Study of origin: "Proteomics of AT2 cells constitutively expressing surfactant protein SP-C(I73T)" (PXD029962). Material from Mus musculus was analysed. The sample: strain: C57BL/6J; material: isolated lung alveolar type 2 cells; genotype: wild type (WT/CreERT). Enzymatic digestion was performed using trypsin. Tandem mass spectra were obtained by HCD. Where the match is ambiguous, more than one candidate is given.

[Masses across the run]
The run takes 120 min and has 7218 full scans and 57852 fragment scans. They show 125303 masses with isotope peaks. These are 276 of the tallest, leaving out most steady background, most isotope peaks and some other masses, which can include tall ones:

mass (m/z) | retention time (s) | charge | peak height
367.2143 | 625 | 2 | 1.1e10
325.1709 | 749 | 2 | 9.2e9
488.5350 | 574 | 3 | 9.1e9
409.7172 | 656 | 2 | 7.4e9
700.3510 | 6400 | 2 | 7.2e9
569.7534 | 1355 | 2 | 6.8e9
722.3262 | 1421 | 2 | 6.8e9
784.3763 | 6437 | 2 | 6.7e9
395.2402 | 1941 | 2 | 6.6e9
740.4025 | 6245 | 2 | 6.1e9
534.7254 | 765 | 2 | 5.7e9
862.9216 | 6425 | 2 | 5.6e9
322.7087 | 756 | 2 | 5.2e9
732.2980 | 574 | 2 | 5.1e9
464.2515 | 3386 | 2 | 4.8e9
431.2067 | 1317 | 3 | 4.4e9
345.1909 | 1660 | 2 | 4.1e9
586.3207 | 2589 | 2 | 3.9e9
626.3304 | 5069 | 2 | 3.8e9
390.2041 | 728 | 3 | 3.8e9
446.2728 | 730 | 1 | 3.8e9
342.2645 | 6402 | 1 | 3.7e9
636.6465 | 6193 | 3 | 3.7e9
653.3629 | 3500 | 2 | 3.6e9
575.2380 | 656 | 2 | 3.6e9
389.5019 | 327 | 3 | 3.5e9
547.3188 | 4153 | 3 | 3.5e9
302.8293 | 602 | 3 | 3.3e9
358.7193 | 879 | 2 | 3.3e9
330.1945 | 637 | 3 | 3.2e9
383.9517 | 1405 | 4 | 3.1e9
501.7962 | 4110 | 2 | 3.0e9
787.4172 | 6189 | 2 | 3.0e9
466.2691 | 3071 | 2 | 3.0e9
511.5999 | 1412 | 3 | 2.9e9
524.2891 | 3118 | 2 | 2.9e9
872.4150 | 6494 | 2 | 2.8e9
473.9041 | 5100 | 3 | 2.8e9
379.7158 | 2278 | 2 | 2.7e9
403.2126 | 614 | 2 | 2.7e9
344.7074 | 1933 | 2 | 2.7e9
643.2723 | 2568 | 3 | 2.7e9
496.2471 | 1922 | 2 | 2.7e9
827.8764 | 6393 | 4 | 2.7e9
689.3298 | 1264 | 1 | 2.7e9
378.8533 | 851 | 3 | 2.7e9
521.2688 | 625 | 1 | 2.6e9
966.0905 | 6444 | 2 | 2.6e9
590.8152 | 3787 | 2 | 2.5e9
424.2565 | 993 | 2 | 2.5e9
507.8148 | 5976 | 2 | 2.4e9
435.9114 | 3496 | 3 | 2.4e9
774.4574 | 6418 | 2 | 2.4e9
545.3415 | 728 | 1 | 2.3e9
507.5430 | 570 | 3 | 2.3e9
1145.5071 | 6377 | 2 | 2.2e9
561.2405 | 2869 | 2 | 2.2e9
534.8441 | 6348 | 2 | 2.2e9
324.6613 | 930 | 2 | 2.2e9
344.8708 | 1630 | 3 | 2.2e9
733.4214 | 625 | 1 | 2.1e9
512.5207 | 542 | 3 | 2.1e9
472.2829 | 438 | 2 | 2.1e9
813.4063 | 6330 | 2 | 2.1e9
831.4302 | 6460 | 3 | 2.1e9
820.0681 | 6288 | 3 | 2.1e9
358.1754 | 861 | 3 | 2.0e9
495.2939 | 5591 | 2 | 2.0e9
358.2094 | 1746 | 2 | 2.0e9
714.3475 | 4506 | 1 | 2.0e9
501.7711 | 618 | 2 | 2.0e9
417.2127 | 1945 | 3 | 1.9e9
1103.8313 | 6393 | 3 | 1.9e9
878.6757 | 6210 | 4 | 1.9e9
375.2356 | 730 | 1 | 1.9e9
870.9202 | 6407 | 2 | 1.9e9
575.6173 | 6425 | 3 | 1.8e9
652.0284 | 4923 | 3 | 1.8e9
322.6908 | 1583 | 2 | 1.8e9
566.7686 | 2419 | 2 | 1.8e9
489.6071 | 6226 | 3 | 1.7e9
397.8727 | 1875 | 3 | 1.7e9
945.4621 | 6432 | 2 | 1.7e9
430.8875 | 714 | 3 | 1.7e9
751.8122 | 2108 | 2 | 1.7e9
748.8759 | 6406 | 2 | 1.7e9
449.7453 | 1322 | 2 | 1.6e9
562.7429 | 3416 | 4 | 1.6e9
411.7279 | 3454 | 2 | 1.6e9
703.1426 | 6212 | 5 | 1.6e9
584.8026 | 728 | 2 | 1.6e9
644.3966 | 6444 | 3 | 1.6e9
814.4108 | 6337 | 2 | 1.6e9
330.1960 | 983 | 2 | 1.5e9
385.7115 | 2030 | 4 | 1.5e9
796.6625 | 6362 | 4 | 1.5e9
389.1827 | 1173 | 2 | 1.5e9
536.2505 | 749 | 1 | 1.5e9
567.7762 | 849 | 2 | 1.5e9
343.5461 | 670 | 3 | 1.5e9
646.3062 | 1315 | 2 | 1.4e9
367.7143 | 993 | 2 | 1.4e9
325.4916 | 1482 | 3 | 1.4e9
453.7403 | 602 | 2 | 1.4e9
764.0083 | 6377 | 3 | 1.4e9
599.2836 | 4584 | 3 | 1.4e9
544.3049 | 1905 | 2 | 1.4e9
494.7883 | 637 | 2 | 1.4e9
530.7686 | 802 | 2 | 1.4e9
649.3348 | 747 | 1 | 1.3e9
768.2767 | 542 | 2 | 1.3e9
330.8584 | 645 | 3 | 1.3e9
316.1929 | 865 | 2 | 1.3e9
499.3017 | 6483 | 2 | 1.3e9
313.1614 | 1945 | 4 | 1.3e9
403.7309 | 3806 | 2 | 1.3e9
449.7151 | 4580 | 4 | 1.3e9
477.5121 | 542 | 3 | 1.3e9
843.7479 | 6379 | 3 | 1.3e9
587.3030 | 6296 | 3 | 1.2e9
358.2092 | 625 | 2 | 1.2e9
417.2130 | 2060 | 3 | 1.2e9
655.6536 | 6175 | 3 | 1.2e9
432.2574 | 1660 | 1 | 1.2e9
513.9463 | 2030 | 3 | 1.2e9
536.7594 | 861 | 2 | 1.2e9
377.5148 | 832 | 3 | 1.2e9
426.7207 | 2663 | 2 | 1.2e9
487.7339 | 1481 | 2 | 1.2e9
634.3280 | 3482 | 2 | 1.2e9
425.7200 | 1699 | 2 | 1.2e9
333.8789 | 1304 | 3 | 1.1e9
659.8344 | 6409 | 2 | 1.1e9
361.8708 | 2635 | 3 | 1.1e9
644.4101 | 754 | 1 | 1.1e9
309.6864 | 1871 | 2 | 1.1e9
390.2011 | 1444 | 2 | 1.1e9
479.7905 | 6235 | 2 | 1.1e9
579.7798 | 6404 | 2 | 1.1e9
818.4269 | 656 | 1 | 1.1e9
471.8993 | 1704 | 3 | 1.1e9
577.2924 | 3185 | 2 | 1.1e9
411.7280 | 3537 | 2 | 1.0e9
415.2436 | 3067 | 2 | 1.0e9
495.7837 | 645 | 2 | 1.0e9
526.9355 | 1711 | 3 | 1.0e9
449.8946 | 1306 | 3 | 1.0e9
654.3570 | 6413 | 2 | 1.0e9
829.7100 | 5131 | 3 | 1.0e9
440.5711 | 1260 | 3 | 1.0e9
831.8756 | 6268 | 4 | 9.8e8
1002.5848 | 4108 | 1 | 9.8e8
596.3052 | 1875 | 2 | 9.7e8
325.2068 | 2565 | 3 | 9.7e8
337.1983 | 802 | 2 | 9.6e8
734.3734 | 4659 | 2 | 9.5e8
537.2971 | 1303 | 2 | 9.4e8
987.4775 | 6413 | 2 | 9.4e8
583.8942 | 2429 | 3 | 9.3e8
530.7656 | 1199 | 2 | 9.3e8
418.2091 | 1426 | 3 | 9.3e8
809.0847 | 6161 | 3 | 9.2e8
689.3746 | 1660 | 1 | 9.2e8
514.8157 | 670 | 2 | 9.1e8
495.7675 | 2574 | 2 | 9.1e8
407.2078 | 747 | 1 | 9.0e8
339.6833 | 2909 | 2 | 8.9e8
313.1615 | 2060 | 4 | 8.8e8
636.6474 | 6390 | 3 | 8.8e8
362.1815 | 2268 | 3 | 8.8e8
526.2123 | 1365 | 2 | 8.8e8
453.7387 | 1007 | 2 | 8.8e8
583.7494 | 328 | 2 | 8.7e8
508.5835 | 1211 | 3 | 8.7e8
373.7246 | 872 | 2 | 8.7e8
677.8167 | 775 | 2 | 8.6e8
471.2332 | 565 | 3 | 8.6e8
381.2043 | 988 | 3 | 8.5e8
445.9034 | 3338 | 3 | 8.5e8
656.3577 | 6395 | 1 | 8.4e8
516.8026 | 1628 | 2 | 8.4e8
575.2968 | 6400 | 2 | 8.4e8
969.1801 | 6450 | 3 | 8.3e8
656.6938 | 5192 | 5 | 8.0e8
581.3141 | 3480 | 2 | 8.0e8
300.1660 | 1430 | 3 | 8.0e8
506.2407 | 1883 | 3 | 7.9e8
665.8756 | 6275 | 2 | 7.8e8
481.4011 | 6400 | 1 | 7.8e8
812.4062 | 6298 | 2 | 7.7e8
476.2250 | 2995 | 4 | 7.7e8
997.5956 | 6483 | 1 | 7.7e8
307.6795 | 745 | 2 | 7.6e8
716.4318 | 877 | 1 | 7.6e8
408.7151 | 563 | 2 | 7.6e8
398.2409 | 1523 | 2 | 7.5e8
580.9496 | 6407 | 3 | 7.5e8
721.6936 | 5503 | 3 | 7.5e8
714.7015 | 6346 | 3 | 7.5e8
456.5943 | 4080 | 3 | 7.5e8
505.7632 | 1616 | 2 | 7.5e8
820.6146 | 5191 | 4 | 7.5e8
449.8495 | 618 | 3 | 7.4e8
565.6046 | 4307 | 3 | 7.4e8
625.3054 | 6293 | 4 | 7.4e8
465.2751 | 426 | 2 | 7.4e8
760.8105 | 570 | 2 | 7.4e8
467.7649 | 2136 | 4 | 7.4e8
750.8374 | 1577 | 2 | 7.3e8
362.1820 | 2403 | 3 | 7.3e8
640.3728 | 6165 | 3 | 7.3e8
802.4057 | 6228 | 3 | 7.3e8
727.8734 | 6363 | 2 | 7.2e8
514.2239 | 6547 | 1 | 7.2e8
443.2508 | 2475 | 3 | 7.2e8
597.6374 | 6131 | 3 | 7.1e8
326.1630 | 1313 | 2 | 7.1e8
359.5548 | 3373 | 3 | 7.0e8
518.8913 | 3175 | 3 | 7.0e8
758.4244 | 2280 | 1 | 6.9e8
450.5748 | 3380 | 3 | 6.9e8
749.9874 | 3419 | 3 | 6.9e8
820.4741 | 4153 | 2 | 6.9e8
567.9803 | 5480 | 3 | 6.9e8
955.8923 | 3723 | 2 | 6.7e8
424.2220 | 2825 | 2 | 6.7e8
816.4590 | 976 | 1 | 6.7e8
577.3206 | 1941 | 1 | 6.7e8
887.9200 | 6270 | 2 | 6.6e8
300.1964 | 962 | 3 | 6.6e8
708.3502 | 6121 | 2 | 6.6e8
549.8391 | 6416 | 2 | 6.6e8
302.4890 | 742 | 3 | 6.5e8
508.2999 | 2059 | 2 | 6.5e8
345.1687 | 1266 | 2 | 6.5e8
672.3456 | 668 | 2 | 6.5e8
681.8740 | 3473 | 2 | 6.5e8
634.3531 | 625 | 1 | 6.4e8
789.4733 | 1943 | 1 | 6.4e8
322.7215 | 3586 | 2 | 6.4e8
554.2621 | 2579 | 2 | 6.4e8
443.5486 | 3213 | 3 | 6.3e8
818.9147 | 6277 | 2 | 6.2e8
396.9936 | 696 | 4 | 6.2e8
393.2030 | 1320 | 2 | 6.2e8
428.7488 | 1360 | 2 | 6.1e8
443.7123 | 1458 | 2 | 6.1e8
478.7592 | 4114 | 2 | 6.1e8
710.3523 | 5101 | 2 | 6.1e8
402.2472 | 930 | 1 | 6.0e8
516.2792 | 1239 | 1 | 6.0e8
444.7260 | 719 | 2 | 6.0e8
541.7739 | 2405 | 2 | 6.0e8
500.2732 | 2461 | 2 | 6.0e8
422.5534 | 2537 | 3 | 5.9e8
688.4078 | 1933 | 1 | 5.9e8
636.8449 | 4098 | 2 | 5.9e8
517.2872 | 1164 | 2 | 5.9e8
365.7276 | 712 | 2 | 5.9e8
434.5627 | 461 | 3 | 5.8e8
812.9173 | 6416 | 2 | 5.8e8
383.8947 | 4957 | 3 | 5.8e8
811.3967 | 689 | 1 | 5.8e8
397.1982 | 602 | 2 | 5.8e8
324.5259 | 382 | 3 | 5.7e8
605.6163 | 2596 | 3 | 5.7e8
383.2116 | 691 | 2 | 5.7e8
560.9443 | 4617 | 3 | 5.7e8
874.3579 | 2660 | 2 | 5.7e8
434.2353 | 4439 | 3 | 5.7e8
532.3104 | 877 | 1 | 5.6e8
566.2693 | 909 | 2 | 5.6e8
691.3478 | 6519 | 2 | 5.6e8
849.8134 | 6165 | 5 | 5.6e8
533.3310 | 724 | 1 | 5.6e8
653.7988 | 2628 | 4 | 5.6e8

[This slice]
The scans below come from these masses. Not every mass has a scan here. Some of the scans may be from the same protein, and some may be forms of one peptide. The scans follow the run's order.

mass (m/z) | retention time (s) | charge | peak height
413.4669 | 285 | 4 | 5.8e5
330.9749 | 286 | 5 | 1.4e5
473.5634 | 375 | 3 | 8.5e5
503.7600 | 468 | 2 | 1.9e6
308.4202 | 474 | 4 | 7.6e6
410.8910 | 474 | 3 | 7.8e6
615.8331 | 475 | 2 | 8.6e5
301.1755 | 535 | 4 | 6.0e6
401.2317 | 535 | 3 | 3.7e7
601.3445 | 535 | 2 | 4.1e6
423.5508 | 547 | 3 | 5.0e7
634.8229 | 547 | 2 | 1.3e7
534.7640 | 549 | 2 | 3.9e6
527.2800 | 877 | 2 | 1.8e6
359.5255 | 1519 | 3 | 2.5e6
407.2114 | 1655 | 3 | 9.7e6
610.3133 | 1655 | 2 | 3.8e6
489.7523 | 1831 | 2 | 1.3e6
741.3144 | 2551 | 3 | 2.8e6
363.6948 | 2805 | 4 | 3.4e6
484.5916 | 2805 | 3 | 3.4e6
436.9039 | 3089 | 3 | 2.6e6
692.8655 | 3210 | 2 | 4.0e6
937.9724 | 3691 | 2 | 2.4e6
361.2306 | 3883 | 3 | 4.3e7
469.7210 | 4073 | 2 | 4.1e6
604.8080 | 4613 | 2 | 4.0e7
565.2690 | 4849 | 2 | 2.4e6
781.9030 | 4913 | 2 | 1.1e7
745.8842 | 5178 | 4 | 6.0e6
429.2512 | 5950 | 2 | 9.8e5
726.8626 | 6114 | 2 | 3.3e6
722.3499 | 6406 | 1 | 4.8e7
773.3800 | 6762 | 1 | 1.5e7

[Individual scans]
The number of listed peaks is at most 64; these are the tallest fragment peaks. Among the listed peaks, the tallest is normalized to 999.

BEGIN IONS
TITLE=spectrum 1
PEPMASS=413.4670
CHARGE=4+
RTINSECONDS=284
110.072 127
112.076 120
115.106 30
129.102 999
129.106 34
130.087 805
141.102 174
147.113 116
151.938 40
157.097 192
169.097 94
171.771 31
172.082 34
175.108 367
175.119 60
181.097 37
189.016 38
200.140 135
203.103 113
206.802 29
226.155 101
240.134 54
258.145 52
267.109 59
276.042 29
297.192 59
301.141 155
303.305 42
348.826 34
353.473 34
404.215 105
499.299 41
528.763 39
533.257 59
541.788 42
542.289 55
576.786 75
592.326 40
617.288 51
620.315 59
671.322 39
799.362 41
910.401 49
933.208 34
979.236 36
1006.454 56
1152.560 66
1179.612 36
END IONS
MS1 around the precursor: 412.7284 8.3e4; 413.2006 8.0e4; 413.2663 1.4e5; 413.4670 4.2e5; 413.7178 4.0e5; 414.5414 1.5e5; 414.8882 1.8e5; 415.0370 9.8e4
Matched peaks:
- y1+ +K, 147.113
- y4+ +GAE, 404.215
- y5+ +E, 533.257
- y7+ +EH, 799.362
- y10+ +PKQ, 1152.560
- y10++, 576.786
- b2+ +TT, 203.103
- y1-H2O+, 129.102
- y1-NH3+, 130.087
- y2-H2O+, 258.145
- a2+, 175.108
- PAK internal, 297.192
- PKQEH internal, 620.315
- imm H, 110.072
Assignment: TTPAKPKQEHEGAEK
Chance of being right: 90%
From: Cytospin-B (Specc1, Q5SXY1)

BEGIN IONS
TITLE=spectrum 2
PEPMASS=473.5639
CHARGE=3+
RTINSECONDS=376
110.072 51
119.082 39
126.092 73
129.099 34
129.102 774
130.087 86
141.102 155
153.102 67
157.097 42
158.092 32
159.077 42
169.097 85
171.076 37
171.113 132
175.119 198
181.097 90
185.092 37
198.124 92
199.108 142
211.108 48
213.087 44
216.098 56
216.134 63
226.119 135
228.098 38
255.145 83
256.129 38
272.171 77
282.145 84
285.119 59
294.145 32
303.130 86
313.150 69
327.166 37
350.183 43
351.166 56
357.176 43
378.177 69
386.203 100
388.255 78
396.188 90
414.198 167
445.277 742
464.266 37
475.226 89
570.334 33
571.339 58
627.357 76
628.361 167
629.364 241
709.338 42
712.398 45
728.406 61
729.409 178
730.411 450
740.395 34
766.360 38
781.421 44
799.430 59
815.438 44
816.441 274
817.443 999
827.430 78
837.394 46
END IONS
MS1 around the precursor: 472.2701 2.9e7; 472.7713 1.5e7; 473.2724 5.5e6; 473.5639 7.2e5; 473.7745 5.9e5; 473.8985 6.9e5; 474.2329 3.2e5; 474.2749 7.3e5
Matched peaks:
- y1+ +R, 175.119
- y4+ +GQD, 475.226
- y6+ +PH, 709.338
- y7+ +G, 766.360
- y8+ +A, 837.394
- b7++, 327.166
- y1-NH3+, 158.092
- b2-NH3+, 169.097
- imm H, 110.072
Assignment: GKPSPDAGPHGQDR
Chance of being right: 70%
Alternative assignments: anything else 30%
From: Reticulocalbin-3 (Rcn3, Q8BH97), if the peptide is right

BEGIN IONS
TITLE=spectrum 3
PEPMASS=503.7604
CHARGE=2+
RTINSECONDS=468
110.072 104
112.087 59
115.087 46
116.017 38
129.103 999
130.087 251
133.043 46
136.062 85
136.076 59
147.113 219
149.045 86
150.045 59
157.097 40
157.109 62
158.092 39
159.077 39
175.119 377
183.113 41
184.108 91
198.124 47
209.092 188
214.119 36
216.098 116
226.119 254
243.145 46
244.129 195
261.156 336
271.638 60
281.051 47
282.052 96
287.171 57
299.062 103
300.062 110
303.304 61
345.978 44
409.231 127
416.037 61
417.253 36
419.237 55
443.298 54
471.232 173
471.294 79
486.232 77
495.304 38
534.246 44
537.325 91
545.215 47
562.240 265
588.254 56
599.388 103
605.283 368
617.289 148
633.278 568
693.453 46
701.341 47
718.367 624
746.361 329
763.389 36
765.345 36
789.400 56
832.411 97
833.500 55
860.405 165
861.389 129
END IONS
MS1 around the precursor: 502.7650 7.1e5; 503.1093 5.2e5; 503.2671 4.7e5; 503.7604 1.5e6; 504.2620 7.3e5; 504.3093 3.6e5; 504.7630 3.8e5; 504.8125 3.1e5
Matched peaks:
- y1+ +K, 147.113
- y2+ +N, 261.156
- b5+, 562.240
- b6+ +A, 633.278
- b7+ +I, 746.361
- b8+ +N, 860.405
- y1-H2O+, 129.103
- y1-NH3+, 130.087
- y2-H2O+, 243.145
- y2-NH3+, 244.129
- b5-NH3+, 545.215
- a5+, 534.246
- a6+, 605.283
- a7+, 718.367
- a8+, 832.411
- imm R-NH3, 112.087
- imm C(cam), 133.043
Assignment: RGTSC(cam)AINK
Chance of being right: 95%
From: Family with sequence similarity 98, member C (Fam98c, E9PYD1)

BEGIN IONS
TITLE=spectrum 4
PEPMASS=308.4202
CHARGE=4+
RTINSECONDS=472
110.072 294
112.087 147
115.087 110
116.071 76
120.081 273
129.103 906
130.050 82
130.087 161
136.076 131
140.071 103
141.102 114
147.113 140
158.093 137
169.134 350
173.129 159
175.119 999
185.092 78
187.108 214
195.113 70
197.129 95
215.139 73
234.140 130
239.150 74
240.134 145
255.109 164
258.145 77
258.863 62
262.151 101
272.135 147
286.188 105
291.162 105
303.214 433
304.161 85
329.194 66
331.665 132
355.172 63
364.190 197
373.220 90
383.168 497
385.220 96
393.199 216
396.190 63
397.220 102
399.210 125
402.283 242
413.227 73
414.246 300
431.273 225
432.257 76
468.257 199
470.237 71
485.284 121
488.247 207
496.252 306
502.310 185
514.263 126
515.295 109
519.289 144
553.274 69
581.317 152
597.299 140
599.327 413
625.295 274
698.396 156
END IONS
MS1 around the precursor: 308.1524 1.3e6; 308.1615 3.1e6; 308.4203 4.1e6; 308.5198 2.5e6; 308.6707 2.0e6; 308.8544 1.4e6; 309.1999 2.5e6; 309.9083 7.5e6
Matched peaks:
- y1+ +R, 175.119
- y2+ +K, 303.214
- y3+ +Q, 431.273
- y4+ +A, 502.310
- y1-NH3+, 158.093
- y2-NH3+, 286.188
- y3-NH3+, 414.246
- y4-NH3+, 485.284
- parent-NH3++++, 304.161
- DRL internal, 385.220
- DRLE internal, 514.263
- imm R-NH3, 112.087
Assignment: SQDRLEAQKR
Chance of being right: 90%
From: Nucleobindin-1 (Nucb1, Q02819)

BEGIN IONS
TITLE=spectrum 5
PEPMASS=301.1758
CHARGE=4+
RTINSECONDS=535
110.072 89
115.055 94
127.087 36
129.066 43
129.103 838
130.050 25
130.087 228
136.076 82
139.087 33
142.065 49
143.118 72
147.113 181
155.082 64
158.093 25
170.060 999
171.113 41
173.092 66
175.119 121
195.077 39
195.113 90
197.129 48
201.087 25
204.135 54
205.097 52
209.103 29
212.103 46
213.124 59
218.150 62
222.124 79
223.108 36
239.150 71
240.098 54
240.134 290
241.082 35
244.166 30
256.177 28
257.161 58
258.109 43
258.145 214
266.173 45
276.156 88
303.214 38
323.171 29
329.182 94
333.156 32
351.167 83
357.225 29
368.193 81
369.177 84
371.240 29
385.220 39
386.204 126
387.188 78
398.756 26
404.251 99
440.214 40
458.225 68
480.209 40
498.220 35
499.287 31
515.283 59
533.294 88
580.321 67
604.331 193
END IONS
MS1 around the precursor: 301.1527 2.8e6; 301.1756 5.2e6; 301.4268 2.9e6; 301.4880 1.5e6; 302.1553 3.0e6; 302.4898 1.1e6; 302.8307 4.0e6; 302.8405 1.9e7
Matched peaks:
- y1+ +K, 147.113
- y2+ +E, 276.156
- y3+ +K, 404.251
- y4+ +E, 533.294
- y5+ +A, 604.331
- b2+ +KQ, 257.161
- b3+ +E, 386.204
- b4+ +I, 499.287
- y1-H2O+, 129.103
- y1-NH3+, 130.087
- y2-H2O+, 258.145
- y4-H2O+, 515.283
- b2-H2O+, 239.150
- b2-NH3+, 240.134
- b3-H2O+, 368.193
- b3-NH3+, 369.177
- AEK internal, 329.182
- EKE internal, 387.188
- AEKE internal, 458.225
Assignment: KQEIVAEKEK
Chance of being right: 99%
From: Coronin-1C (Coro1c, Q9WUM4)

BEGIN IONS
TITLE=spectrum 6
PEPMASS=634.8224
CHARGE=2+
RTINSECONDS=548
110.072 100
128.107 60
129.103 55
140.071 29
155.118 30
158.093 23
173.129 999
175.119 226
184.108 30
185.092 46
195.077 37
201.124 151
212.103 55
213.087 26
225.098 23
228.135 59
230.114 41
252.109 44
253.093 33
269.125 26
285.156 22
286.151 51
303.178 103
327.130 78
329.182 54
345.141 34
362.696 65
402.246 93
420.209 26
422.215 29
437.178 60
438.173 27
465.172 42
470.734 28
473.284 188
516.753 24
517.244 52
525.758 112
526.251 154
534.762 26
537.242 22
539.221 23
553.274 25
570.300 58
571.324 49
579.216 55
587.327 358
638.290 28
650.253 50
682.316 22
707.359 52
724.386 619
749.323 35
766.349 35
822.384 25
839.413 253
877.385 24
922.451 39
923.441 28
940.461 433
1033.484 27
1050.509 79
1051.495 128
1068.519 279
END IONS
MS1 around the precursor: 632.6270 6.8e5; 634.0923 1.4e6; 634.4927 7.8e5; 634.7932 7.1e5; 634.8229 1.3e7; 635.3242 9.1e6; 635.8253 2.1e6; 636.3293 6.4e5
Matched peaks:
- y1+ +R, 175.119
- y2+ +Q, 303.178
- y3+ +V, 402.246
- y4+ +A, 473.284
- y5+ +N, 587.327
- y6+ +H, 724.386
- y6++, 362.696
- y7+ +D, 839.413
- y7++, 420.209
- y8+ +T, 940.461
- y8++, 470.734
- y9+ +Q, 1068.519
- y9++, 534.762
- b2+ +TV, 201.124
- b3+ +Q, 329.182
- b6+ +TDH, 682.316
- y1-NH3+, 158.093
- y2-NH3+, 286.151
- y5-NH3+, 570.300
- y6-NH3+, 707.359
- y7-NH3+, 822.384
- y8-H2O+, 922.451
- y8-NH3+, 923.441
- y9-H2O+, 1050.509
- y9-NH3+, 1051.495
- y9-H2O++, 525.758
- y9-NH3++, 526.251
- a2+, 173.129
- QT-H2O internal, 212.103
- DH-CO internal, 225.098
- VQ internal, 228.135
- QT internal, 230.114
- HN internal, 252.109
- DH internal, 253.093
- NAV internal, 285.156
- QTD-H2O internal, 327.130
- QTD internal, 345.141
- HNAV internal, 422.215
- DHNA internal, 438.173
- imm H, 110.072
Assignment: TVQTDHNAVQR
Chance of being right: 99%
From: AP-1 complex subunit gamma-1 (Ap1g1, P22892)

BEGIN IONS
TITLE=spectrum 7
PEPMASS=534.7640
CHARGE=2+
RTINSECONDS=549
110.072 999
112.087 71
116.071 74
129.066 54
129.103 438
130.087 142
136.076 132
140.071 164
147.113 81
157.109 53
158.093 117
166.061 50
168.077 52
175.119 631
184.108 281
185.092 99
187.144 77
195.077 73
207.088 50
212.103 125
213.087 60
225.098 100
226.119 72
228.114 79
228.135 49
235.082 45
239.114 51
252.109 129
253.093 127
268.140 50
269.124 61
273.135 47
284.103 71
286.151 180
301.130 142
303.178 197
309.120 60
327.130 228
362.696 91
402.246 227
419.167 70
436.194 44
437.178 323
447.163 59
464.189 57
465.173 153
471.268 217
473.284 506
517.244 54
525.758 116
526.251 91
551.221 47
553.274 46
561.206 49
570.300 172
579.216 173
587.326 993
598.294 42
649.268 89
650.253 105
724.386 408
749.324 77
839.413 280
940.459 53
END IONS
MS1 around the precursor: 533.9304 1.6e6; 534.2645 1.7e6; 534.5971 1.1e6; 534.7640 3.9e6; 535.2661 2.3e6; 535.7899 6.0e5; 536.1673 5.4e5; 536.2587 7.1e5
Against scan 6, this peptide measures about 200.12 Da lighter. The peaks in common include scan 6's y2+, y3+, y4+, y5+, y6+, y6++, y7+ and y8+.
Matched peaks:
- y1+ +R, 175.119
- y2+ +Q, 303.178
- y3+ +V, 402.246
- y4+ +A, 473.284
- y5+ +N, 587.326
- y6+ +H, 724.386
- y6++, 362.696
- y7+ +D, 839.413
- y8+ +T, 940.459
- y1-H2O+, 157.109
- y1-NH3+, 158.093
- y2-NH3+, 286.151
- y5-NH3+, 570.300
- b2-H2O+, 212.103
- b2-NH3+, 213.087
- b3-H2O+, 327.130
- b4-H2O+, 464.189
- b4-NH3+, 465.173
- b5-NH3+, 579.216
- b6-H2O+, 649.268
- b6-NH3+, 650.253
- b7-NH3+, 749.324
- parent-H2O++, 525.758
- parent-NH3++, 526.251
- DH-CO internal, 225.098
- VQ internal, 228.135
- HN internal, 252.109
- DH internal, 253.093
- imm H, 110.072
- imm R-NH3, 112.087
Assignment: QTDHNAVQR
Chance of being right: 99%
From: AP-1 complex subunit gamma-1 (Ap1g1, P22892)

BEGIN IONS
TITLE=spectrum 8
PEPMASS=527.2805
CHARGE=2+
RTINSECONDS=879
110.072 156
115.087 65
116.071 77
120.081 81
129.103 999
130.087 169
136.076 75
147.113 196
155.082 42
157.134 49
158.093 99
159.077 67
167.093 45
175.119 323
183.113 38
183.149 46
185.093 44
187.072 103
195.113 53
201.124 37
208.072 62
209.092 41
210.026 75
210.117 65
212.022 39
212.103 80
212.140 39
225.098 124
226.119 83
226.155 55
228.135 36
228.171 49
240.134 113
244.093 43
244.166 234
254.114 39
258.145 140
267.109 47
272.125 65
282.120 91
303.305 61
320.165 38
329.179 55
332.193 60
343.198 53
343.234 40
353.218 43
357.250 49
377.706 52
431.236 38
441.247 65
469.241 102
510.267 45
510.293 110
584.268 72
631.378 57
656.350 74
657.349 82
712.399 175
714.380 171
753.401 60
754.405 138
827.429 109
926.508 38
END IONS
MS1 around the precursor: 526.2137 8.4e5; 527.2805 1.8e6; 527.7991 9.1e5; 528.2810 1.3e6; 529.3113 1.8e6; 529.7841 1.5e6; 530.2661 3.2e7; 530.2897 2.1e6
Matched peaks: none
Assignment: unidentified

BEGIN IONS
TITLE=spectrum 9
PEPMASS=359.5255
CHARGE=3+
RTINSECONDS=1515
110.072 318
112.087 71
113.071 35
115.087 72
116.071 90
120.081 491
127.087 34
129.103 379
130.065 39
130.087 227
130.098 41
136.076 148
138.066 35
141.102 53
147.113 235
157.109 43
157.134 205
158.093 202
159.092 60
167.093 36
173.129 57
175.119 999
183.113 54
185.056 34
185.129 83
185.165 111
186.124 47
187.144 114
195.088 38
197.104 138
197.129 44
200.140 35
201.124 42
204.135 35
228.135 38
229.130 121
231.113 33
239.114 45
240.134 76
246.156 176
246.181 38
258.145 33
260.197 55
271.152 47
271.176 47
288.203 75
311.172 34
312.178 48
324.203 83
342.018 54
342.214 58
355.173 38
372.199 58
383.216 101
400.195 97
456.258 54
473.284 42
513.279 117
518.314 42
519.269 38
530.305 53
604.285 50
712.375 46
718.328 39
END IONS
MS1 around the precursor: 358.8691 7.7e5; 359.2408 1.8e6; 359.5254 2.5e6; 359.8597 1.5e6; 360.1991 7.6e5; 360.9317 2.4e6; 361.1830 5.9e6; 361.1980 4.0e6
Matched peaks:
- y1+ +R, 175.119
- y2+ +A, 246.156
- y4+ +NL, 473.284
- y5+ +G, 530.305
- b2+ +(cam)-GR, 271.152
- b3+ +E, 400.195
- b5+ +FG, 604.285
- b6+ +N, 718.328
- y1-H2O+, 157.109
- y1-NH3+, 158.093
- y2-NH3+, 229.130
- y3-NH3+, 342.214
- y4-NH3+, 456.258
- y5-NH3+, 513.279
- a3+, 372.199
- LA-CO internal, 157.134
- LA internal, 185.129
- NL-CO internal, 200.140
- NL internal, 228.135
- imm R-NH3, 112.087
- imm F, 120.081
Assignment: (cam)-GREFGNLAR
Chance of being right: 45%
Alternative assignments: GRE(cam)FGNLAR 25%; anything else 30%
From: Cytochrome b-c1 complex subunit 8 (Uqcrq, Q9CQ69), if the peptide is right

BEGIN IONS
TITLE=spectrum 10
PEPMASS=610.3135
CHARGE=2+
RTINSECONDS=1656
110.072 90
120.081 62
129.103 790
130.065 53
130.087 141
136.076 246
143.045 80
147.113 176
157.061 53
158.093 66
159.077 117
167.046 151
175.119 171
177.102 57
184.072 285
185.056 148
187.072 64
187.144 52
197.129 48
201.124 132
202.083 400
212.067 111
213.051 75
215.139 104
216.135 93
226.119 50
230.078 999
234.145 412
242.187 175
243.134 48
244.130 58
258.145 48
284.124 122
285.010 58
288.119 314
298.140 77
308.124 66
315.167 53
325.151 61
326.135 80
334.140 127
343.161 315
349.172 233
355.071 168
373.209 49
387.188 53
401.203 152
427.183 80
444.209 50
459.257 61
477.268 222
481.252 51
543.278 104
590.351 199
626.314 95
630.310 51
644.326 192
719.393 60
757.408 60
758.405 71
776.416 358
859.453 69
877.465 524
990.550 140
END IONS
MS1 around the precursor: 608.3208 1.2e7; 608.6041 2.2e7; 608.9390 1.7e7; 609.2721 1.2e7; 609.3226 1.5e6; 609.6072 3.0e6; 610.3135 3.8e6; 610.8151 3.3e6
Matched peaks:
- y1+ +K, 147.113
- y2+ +S, 234.145
- y3+ +D, 349.172
- y4+ +K, 477.268
- y5+ +L, 590.351
- y6+ +E, 719.393
- y7+ +G, 776.416
- y8+ +T, 877.465
- y9+ +I, 990.550
- b2+ +ND, 230.078
- b3+ +I, 343.161
- b4+ +T, 444.209
- y1-H2O+, 129.103
- y1-NH3+, 130.087
- y2-H2O+, 216.135
- y4-H2O+, 459.257
- y7-H2O+, 758.405
- y8-H2O+, 859.453
- b2-H2O+, 212.067
- b2-NH3+, 213.051
- b3-H2O+, 325.151
- b3-NH3+, 326.135
- b4-NH3+, 427.183
- a2+, 202.083
- a3+, 315.167
- TG internal, 159.077
- GE internal, 187.072
- IT-CO internal, 187.144
- IT-H2O internal, 197.129
- IT internal, 215.139
- LK internal, 242.187
- EL internal, 243.134
- KD internal, 244.130
- TGE internal, 288.119
- DITG internal, 387.188
- ITGE internal, 401.203
Assignment: NDITGELKDSK
Chance of being right: 99%
From: NAD(P)H dehydrogenase [quinone] 1 (Nqo1, Q64669)

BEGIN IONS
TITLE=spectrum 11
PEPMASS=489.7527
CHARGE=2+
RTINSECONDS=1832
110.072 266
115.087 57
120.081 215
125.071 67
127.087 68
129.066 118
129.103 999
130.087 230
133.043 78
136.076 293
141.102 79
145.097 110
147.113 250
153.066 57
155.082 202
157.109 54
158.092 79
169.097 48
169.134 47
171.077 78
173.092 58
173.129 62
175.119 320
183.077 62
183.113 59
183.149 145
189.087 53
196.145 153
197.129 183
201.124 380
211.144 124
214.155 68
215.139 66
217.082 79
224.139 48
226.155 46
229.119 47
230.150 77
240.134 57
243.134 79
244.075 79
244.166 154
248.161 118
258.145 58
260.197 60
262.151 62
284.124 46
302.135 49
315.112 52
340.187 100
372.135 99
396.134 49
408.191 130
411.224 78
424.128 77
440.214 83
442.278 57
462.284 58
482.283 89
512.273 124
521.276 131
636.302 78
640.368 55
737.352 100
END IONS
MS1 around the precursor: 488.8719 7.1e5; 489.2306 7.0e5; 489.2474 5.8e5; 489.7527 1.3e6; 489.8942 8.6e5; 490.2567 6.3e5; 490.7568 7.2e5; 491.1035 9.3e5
Matched peaks:
- y1+ +K, 147.113
- y2+ +T, 248.161
- y3+ +C(cam), 408.191
- y4+ +L, 521.276
- y5+ +D, 636.302
- y6+ +T, 737.352
- y1-H2O+, 129.103
- y1-NH3+, 130.087
- y2-H2O+, 230.150
- b2-H2O+, 224.139
- b4-H2O+, 440.214
- a2+, 214.155
- imm C(cam), 133.043
Assignment: QLTDLC(cam)TK
Chance of being right: 99%
From: LETM1 domain-containing protein 1 (Letmd1, Q924L1)

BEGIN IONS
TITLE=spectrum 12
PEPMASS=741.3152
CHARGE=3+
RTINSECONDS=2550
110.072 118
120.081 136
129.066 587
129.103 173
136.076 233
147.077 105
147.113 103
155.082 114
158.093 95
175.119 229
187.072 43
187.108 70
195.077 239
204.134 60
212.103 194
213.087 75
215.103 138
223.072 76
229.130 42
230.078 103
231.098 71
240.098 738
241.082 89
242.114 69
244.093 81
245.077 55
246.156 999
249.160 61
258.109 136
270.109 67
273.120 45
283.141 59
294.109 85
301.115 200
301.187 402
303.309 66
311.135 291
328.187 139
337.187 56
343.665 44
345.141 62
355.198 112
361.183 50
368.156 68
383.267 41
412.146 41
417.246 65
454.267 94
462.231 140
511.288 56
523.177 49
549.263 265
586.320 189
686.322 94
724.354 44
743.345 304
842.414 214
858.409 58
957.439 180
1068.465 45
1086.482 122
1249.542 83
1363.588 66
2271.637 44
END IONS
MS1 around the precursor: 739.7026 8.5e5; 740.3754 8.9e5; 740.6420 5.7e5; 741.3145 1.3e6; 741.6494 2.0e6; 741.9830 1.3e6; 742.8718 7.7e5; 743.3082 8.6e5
Matched peaks: none
Assignment: no peptide assigned

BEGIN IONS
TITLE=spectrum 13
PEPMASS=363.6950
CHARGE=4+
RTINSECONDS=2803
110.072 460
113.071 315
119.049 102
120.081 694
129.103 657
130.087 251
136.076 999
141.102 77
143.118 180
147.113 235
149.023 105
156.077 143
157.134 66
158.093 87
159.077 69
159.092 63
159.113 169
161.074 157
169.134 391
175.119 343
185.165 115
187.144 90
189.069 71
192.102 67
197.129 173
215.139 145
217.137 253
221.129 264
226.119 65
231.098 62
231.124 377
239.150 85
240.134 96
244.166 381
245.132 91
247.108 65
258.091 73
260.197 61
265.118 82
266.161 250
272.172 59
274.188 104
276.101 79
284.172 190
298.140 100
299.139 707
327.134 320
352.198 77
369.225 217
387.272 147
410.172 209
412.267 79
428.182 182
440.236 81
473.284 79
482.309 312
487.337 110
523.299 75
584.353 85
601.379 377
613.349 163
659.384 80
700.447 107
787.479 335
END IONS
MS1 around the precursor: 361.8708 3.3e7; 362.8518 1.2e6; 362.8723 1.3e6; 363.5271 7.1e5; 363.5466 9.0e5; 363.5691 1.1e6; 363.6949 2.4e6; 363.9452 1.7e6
Matched peaks:
- y1+ +K, 147.113
- y2+ +H, 284.172
- y3+ +K, 412.267
- b2+ +YY, 327.134
- b3+ +T, 428.182
- y1-H2O+, 129.103
- y1-NH3+, 130.087
- y2-H2O+, 266.161
- y4-NH3+, 523.299
- b3-H2O+, 410.172
- a2+, 299.139
- imm H, 110.072
- imm Y, 136.076
Assignment: YYTLEEIQKHK
Chance of being right: 99%
From: Cytochrome b5 (Cyb5a, P56395)

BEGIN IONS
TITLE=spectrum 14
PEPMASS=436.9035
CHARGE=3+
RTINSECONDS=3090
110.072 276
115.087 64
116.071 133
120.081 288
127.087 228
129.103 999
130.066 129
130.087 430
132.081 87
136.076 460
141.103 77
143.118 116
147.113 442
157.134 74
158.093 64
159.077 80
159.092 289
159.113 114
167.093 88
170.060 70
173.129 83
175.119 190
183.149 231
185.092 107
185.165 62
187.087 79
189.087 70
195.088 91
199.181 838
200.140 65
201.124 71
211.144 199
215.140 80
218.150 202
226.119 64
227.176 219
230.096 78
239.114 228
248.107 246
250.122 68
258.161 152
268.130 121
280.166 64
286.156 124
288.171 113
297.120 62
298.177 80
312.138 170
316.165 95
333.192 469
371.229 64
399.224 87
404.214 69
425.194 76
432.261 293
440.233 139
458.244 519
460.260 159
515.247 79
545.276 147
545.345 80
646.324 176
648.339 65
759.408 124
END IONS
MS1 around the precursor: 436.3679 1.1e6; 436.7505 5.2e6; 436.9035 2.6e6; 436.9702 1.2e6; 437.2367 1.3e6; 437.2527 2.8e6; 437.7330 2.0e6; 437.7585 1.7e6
Matched peaks:
- y1+ +K, 147.113
- y2+ +W, 333.192
- y3+ +V, 432.261
- y4+ +I, 545.345
- y1-H2O+, 129.103
- y1-NH3+, 130.087
- y2-NH3+, 316.165
- imm Y, 136.076
- imm W, 159.092
Assignment: YKASENAIVWK
Chance of being right: 90%
From: AP-2 complex subunit mu (Ap2m1, P84091)

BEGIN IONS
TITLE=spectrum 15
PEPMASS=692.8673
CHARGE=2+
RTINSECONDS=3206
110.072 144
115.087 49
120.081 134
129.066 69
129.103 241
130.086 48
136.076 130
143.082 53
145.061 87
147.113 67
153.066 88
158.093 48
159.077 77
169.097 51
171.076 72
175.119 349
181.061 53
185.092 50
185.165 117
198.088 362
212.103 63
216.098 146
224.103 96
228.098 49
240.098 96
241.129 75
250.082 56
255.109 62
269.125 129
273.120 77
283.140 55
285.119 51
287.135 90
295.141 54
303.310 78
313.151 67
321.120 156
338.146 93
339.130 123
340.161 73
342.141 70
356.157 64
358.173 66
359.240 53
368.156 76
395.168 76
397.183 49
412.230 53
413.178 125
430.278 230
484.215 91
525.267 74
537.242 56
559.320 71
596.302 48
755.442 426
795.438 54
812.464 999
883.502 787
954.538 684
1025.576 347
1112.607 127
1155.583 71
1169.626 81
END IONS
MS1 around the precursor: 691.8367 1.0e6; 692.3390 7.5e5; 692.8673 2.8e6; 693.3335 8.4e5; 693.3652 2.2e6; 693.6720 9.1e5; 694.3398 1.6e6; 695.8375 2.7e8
Matched peaks:
- y1+ +R, 175.119
- y3+ +AI, 359.240
- y4+ +A, 430.278
- y5+ +E, 559.320
- y7+ +PV, 755.442
- y8+ +G, 812.464
- y9+ +A, 883.502
- y10+ +A, 954.538
- y11+ +A, 1025.576
- y12+ +S, 1112.607
- y13+ +G, 1169.626
- b2+ +GS, 145.061
- b3+ +A, 216.098
- b4+ +G, 273.120
- y1-NH3+, 158.093
- y8-NH3+, 795.438
- b3-H2O+, 198.088
- b4-H2O+, 255.109
- b5-H2O+, 342.141
- b6-H2O+, 413.178
- b7-H2O+, 484.215
- AA-CO internal, 115.087
- AG internal, 129.066
- AA internal, 143.082
- SA internal, 159.077
- AGSA internal, 287.135
Assignment: GSAGSAAAGPVEAAIR
Chance of being right: 99%
From: BolA-like protein 1 (Bola1, Q9D8S9)

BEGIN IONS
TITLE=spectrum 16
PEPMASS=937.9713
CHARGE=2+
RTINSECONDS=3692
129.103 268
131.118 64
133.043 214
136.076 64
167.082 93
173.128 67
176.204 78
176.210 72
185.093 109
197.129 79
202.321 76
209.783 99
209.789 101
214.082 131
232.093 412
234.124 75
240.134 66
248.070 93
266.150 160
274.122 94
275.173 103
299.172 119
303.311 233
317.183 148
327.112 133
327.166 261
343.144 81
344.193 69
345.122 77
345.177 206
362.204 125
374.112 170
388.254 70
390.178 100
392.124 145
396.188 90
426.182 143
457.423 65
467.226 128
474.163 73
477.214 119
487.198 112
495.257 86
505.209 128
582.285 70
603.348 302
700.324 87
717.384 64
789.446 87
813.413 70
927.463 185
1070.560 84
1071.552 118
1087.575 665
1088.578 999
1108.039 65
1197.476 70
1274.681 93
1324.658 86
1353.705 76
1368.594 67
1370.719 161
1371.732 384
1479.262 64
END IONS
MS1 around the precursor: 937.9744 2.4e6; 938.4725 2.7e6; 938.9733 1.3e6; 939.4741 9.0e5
Matched peaks:
- y2+ +QK, 275.173
- y3+ +L, 388.254
- y5+ +SQ, 603.348
- y7+ +SV, 789.446
- y10+ +PSN, 1087.575
- y13+ +PSV, 1370.719
- b3+ +SGS, 232.093
- b4+ +L, 345.177
- b5+ +C(cam), 505.209
- y1-H2O+, 129.103
- y10-NH3+, 1070.560
- y13-NH3+, 1353.705
- y15-H2O++, 813.413
- b3-H2O+, 214.082
- b4-H2O+, 327.166
- b5-H2O+, 487.198
- a4+, 317.183
- a5+, 477.214
- C(cam)PS-H2O internal, 327.112
- C(cam)PS internal, 345.122
- PSVPSN internal, 582.285
- imm C(cam), 133.043
Assignment: SGSLC(cam)PSVPSNSVSQLQK
Chance of being right: 90%
From: Villin-like protein (Vill, Q91YD6)

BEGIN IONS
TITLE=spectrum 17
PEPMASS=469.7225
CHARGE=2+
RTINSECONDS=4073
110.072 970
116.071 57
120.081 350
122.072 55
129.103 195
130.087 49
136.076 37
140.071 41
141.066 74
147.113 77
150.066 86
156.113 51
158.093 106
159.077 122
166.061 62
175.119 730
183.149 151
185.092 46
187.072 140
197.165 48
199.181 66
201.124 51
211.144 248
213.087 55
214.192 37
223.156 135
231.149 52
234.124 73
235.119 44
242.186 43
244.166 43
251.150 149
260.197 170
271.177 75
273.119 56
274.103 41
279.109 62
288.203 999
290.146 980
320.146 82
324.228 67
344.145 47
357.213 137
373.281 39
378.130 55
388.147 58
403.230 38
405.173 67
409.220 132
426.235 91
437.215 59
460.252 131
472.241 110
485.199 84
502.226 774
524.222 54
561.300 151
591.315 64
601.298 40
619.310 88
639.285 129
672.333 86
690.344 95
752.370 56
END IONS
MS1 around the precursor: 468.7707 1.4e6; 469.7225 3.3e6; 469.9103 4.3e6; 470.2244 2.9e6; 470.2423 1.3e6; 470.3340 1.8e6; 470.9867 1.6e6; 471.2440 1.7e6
Matched peaks:
- y1+ +R, 175.119
- y2+ +D, 290.146
- y3+ +D, 405.173
- y4+ +P, 502.226
- y5+ +H, 639.285
- y5++, 320.146
- y6+ +L, 752.370
- b2+ +GE, 187.072
- b4+ +LH, 437.215
- y1-NH3+, 158.093
- y2-NH3+, 273.119
- y3-NH3+, 388.147
- y4-NH3+, 485.199
- a2+, 159.077
- a4+, 409.220
- PD-CO internal, 185.092
- PD internal, 213.087
- LH-CO internal, 223.156
- HP internal, 235.119
- LH internal, 251.150
- imm H, 110.072
Assignment: GELHPDDR
Chance of being right: 99%
From: Cytochrome b5 (Cyb5a, P56395)

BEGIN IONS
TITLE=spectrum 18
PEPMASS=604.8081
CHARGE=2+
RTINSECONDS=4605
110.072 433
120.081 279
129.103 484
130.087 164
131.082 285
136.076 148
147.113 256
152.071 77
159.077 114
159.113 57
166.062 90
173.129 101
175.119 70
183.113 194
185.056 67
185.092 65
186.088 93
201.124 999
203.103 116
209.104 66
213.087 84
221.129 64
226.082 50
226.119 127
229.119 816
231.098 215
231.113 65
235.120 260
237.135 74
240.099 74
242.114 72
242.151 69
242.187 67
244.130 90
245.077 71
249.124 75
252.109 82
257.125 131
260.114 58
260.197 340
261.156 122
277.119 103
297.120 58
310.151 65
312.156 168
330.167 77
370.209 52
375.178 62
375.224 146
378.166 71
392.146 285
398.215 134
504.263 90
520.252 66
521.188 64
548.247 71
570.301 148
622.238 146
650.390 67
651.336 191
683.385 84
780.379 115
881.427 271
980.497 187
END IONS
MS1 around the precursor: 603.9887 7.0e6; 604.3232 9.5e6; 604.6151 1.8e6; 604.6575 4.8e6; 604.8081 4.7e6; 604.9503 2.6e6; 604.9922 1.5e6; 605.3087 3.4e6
Matched peaks:
- y1+ +K, 147.113
- y2+ +I, 260.197
- y3+ +D, 375.224
- y4+ +E, 504.263
- y5+ +F, 651.336
- y6+ +E, 780.379
- y7+ +T, 881.427
- y8+ +V, 980.497
- b2+ +VE, 229.119
- y1-H2O+, 129.103
- y1-NH3+, 130.087
- y2-H2O+, 242.187
- a2+, 201.124
- EVT-H2O internal, 312.156
- EVT internal, 330.167
- TEF internal, 378.166
- FED internal, 392.146
- EFED internal, 521.188
- imm F, 120.081
Assignment: VEVTEFEDIK
Chance of being right: 99%
From: Protein SET (Set, Q9EQU5)

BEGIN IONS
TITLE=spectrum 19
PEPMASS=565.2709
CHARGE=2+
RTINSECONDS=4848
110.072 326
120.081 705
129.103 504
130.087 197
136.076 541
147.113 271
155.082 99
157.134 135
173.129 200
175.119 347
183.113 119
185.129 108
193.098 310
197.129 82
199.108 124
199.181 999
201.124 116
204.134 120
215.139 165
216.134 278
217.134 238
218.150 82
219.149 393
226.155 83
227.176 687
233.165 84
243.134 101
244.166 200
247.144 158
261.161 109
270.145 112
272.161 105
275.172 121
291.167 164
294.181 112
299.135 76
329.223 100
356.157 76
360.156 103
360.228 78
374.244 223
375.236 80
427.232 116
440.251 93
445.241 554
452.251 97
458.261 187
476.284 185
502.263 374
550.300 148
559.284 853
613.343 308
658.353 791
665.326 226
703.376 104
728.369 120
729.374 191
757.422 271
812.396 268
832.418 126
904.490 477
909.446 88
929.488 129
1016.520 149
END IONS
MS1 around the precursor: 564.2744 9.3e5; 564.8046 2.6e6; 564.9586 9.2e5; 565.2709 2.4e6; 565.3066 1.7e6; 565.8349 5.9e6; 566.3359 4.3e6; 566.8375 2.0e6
Matched peaks:
- y1+ +K, 147.113
- y2+ +A, 218.150
- y3+ +G, 275.172
- y5+ +FQ, 550.300
- y6+ +D, 665.326
- y7+ +F, 812.396
- y8+ +P, 909.446
- y1-H2O+, 129.103
- y1-NH3+, 130.087
- y2-NH3+, 201.124
- a2+, 193.098
- PFD internal, 360.156
- imm F, 120.081
- imm Y, 136.076
Assignment: GYPFDFQGAK
Chance of being right: 99%
From: Ectonucleoside triphosphate diphosphohydrolase 1 (Entpd1, Q921Q6)
Another precursor seems to contribute: IIFVVGGPGSGK/2 at m/z 565.84, with y2+ 204.134, b2+ 227.176, y3+ 291.167, b3+ 374.244, y5+ 445.241, y6+ 502.263, y7+ 559.284, y8+ 658.353, y9+ 757.422, y10+ 904.490

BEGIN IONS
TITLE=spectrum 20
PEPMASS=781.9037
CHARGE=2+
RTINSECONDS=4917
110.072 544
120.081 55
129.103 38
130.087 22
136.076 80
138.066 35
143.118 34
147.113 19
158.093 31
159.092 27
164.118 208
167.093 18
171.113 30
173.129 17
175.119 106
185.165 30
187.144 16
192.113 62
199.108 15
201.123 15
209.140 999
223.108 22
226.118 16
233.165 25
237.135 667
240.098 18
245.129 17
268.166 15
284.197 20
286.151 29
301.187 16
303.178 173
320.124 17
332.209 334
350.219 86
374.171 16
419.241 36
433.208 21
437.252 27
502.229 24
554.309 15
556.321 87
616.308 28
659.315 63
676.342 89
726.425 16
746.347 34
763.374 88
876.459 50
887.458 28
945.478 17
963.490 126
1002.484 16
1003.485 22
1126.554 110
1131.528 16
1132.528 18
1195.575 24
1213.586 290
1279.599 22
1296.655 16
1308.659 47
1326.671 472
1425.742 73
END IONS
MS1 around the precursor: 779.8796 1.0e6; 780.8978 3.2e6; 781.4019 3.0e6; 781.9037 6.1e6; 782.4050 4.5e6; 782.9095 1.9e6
Matched peaks:
- y1+ +R, 175.119
- y2+ +Q, 303.178
- y5+ +PFE, 676.342
- y6+ +S, 763.374
- y7+ +L, 876.459
- y8+ +S, 963.490
- y9+ +Y, 1126.554
- y10+ +S, 1213.586
- y11+ +I, 1326.671
- y12+ +V, 1425.742
- b2+ +HV, 237.135
- b3+ +I, 350.219
- b4+ +S, 437.252
- b8+, 887.458
- y1-NH3+, 158.093
- y2-NH3+, 286.151
- y5-NH3+, 659.315
- y6-NH3+, 746.347
- y8-H2O+, 945.478
- y10-H2O+, 1195.575
- y11-H2O+, 1308.659
- b3-H2O+, 332.209
- b4-H2O+, 419.241
- a2+, 209.140
- IS-CO internal, 173.129
- IS internal, 201.123
- PF internal, 245.129
- PFE internal, 374.171
- PFEQ internal, 502.229
- imm H, 110.072
- imm F, 120.081
- imm Y, 136.076
Assignment: HVISYSLSPFEQR
Chance of being right: 99%
From: Cytochrome b-c1 complex subunit 8 (Uqcrq, Q9CQ69)

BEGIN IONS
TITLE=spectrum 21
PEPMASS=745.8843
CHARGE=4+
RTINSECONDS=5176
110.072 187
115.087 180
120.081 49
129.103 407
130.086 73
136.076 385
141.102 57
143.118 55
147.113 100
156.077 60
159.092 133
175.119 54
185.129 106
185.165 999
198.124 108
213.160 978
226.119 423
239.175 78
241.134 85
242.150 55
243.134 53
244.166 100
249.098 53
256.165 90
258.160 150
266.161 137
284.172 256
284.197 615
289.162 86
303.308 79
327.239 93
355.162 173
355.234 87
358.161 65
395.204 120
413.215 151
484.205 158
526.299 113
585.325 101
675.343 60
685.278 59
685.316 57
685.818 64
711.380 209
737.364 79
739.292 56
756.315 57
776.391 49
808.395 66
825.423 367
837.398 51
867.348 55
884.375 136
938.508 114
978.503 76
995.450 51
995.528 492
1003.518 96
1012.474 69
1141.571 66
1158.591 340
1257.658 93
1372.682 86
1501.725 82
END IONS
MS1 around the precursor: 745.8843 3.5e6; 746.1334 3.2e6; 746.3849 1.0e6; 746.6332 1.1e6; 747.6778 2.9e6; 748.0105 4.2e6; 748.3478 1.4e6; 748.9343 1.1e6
Matched peaks:
- y1+ +K, 147.113
- y2+ +H, 284.172
- y3+ +E, 413.215
- y4+ +I, 526.299
- y6+ +GQ, 711.380
- y7+ +N, 825.423
- y8+ +L, 938.508
- y9+ +G, 995.528
- y10+ +Y, 1158.591
- y11+ +V, 1257.658
- y12+ +D, 1372.682
- y13+ +E, 1501.725
- b2+ +VL, 213.160
- b3+ +A, 284.197
- b4+ +A, 355.234
- y1-H2O+, 129.103
- y1-NH3+, 130.086
- y2-H2O+, 266.161
- y3-H2O+, 395.204
- y7-NH3+, 808.395
- y9-NH3+, 978.503
- y10-NH3+, 1141.571
- b13-NH3++, 675.343
- a2+, 185.165
- a4+, 327.239
- LA internal, 185.129
- PQ-CO internal, 198.124
- PQ internal, 226.119
- QI internal, 242.150
- IE internal, 243.134
- LAA internal, 256.165
- PQE internal, 355.162
- IED internal, 358.161
- PQEE internal, 484.205
- PQEESN internal, 685.278
- imm H, 110.072
- imm Y, 136.076
Assignment: VLAAPQEESNAQKIEDVYGLNGQIEHK
Chance of being right: 99%
From: Lipid droplet-associated hydrolase (Ldah, Q8BVA5)

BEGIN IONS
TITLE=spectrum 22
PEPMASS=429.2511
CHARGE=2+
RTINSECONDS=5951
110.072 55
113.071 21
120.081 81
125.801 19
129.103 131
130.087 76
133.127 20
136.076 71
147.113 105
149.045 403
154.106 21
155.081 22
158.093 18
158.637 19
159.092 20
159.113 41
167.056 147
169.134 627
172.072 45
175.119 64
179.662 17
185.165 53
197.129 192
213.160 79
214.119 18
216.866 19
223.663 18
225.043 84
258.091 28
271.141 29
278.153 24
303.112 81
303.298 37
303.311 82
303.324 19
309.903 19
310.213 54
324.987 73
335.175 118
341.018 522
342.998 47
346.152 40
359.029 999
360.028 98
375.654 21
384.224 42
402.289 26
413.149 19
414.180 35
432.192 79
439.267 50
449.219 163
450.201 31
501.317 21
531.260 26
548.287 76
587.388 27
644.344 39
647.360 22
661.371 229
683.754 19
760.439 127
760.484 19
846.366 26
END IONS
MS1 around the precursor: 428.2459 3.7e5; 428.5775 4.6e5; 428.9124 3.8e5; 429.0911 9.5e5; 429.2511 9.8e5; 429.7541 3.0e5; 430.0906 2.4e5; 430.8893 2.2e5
Matched peaks:
- y1+ +K, 147.113
- y2+ +M, 278.153
- y3+ +G, 335.175
- y4+ +N, 449.219
- y5+ +V, 548.287
- y6+ +L, 661.371
- y7+ +V, 760.439
- b2+ +PV, 197.129
- b3+ +L, 310.213
- y1-H2O+, 129.103
- y1-NH3+, 130.087
- y4-NH3+, 432.192
- y5-NH3+, 531.260
- y6-NH3+, 644.344
- a2+, 169.134
- VNG internal, 271.141
- NGM internal, 303.112
- LVNG internal, 384.224
Assignment: PVLVNGMK
Chance of being right: 99%
From: Transportin-1 (Tnpo1, Q8BFY9)

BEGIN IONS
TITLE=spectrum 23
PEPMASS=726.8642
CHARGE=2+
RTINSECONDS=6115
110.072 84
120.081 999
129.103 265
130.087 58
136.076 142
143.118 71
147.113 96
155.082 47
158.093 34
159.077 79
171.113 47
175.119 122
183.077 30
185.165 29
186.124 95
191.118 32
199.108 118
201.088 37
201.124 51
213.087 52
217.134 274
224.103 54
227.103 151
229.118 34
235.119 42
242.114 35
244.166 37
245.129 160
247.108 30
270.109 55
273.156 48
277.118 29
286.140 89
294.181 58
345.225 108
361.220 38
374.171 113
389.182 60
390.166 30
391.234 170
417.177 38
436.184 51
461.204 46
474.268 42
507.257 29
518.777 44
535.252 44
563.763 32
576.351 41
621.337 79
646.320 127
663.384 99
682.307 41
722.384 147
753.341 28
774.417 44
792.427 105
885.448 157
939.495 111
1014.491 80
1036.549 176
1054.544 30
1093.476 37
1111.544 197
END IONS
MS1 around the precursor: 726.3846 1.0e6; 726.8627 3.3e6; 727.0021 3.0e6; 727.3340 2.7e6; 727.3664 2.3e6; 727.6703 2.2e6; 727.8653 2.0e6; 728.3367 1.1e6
Matched peaks:
- y1+ +K, 147.113
- y2+ +F, 294.181
- y3+ +P, 391.234
- y5+ +GK, 576.351
- y6+ +S, 663.384
- y7+ +E, 792.427
- y8+ +F, 939.495
- y9+ +P, 1036.549
- y9++, 518.777
- b3+ +(pyro)-QSA, 270.109
- b4+ +F, 417.177
- y1-H2O+, 129.103
- y1-NH3+, 130.087
- y7-H2O+, 774.417
- a3+, 242.114
- a4+, 389.182
- SGK internal, 273.156
- PFE internal, 374.171
- PFES internal, 461.204
- PFESGK internal, 646.320
- imm F, 120.081
Assignment: (pyro)-QSAFPFESGKPFK
Chance of being right: 99%
From: Galectin-3 (Lgals3, P16110)

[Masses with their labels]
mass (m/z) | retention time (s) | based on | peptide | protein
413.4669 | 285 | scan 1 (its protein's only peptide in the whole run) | TTPAKPKQEHEGAEK | Specc1 (rests on one peptide)
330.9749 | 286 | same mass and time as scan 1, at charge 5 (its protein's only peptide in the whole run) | TTPAKPKQEHEGAEK | Specc1 (rests on one peptide)
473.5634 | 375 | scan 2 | GKPSPDAGPHGQDR (uncertain) | Rcn3, if the peptide is right
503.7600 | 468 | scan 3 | RGTSC(cam)AINK | Fam98c
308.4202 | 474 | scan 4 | SQDRLEAQKR | Nucb1
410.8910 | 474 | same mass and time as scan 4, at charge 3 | SQDRLEAQKR | Nucb1
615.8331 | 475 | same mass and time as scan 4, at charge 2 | SQDRLEAQKR | Nucb1
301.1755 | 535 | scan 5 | KQEIVAEKEK | Coro1c
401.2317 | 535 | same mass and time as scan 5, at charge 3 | KQEIVAEKEK | Coro1c
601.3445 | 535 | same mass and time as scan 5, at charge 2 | KQEIVAEKEK | Coro1c
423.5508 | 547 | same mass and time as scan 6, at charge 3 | TVQTDHNAVQR | Ap1g1
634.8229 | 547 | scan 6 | TVQTDHNAVQR | Ap1g1
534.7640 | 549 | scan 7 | QTDHNAVQR | Ap1g1
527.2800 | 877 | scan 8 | no label | -
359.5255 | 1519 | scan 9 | (cam)-GREFGNLAR (only a guess) | Uqcrq, if the peptide is right
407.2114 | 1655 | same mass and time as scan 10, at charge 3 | NDITGELKDSK | Nqo1
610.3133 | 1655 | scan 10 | NDITGELKDSK | Nqo1
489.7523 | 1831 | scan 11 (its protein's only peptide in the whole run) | QLTDLC(cam)TK | Letmd1 (rests on one peptide)
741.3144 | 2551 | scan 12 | no label | -
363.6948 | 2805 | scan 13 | YYTLEEIQKHK | Cyb5a
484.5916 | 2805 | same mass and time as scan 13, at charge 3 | YYTLEEIQKHK | Cyb5a
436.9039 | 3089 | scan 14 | YKASENAIVWK | Ap2m1
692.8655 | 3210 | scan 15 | GSAGSAAAGPVEAAIR | Bola1
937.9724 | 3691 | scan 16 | SGSLC(cam)PSVPSNSVSQLQK | Vill
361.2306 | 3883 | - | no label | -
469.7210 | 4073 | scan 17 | GELHPDDR | Cyb5a
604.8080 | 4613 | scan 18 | VEVTEFEDIK | Set
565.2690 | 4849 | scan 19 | GYPFDFQGAK | Entpd1
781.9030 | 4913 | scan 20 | HVISYSLSPFEQR | Uqcrq
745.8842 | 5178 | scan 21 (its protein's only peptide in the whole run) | VLAAPQEESNAQKIEDVYGLNGQIEHK | Ldah (rests on one peptide)
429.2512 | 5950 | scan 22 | PVLVNGMK | Tnpo1
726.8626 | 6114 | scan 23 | (pyro)-QSAFPFESGKPFK | Lgals3
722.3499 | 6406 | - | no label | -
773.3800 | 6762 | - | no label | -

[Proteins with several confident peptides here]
- Scans 6 and 7: 2 peptides of AP-1 complex subunit gamma-1 (Ap1g1, P22892). These scans cover residues 335-345 of its 822 residues.
- Scans 13 and 17: 2 peptides of Cytochrome b5 (Cyb5a, P56395). These scans cover residues 11-21 and 82-89 of its 134 residues.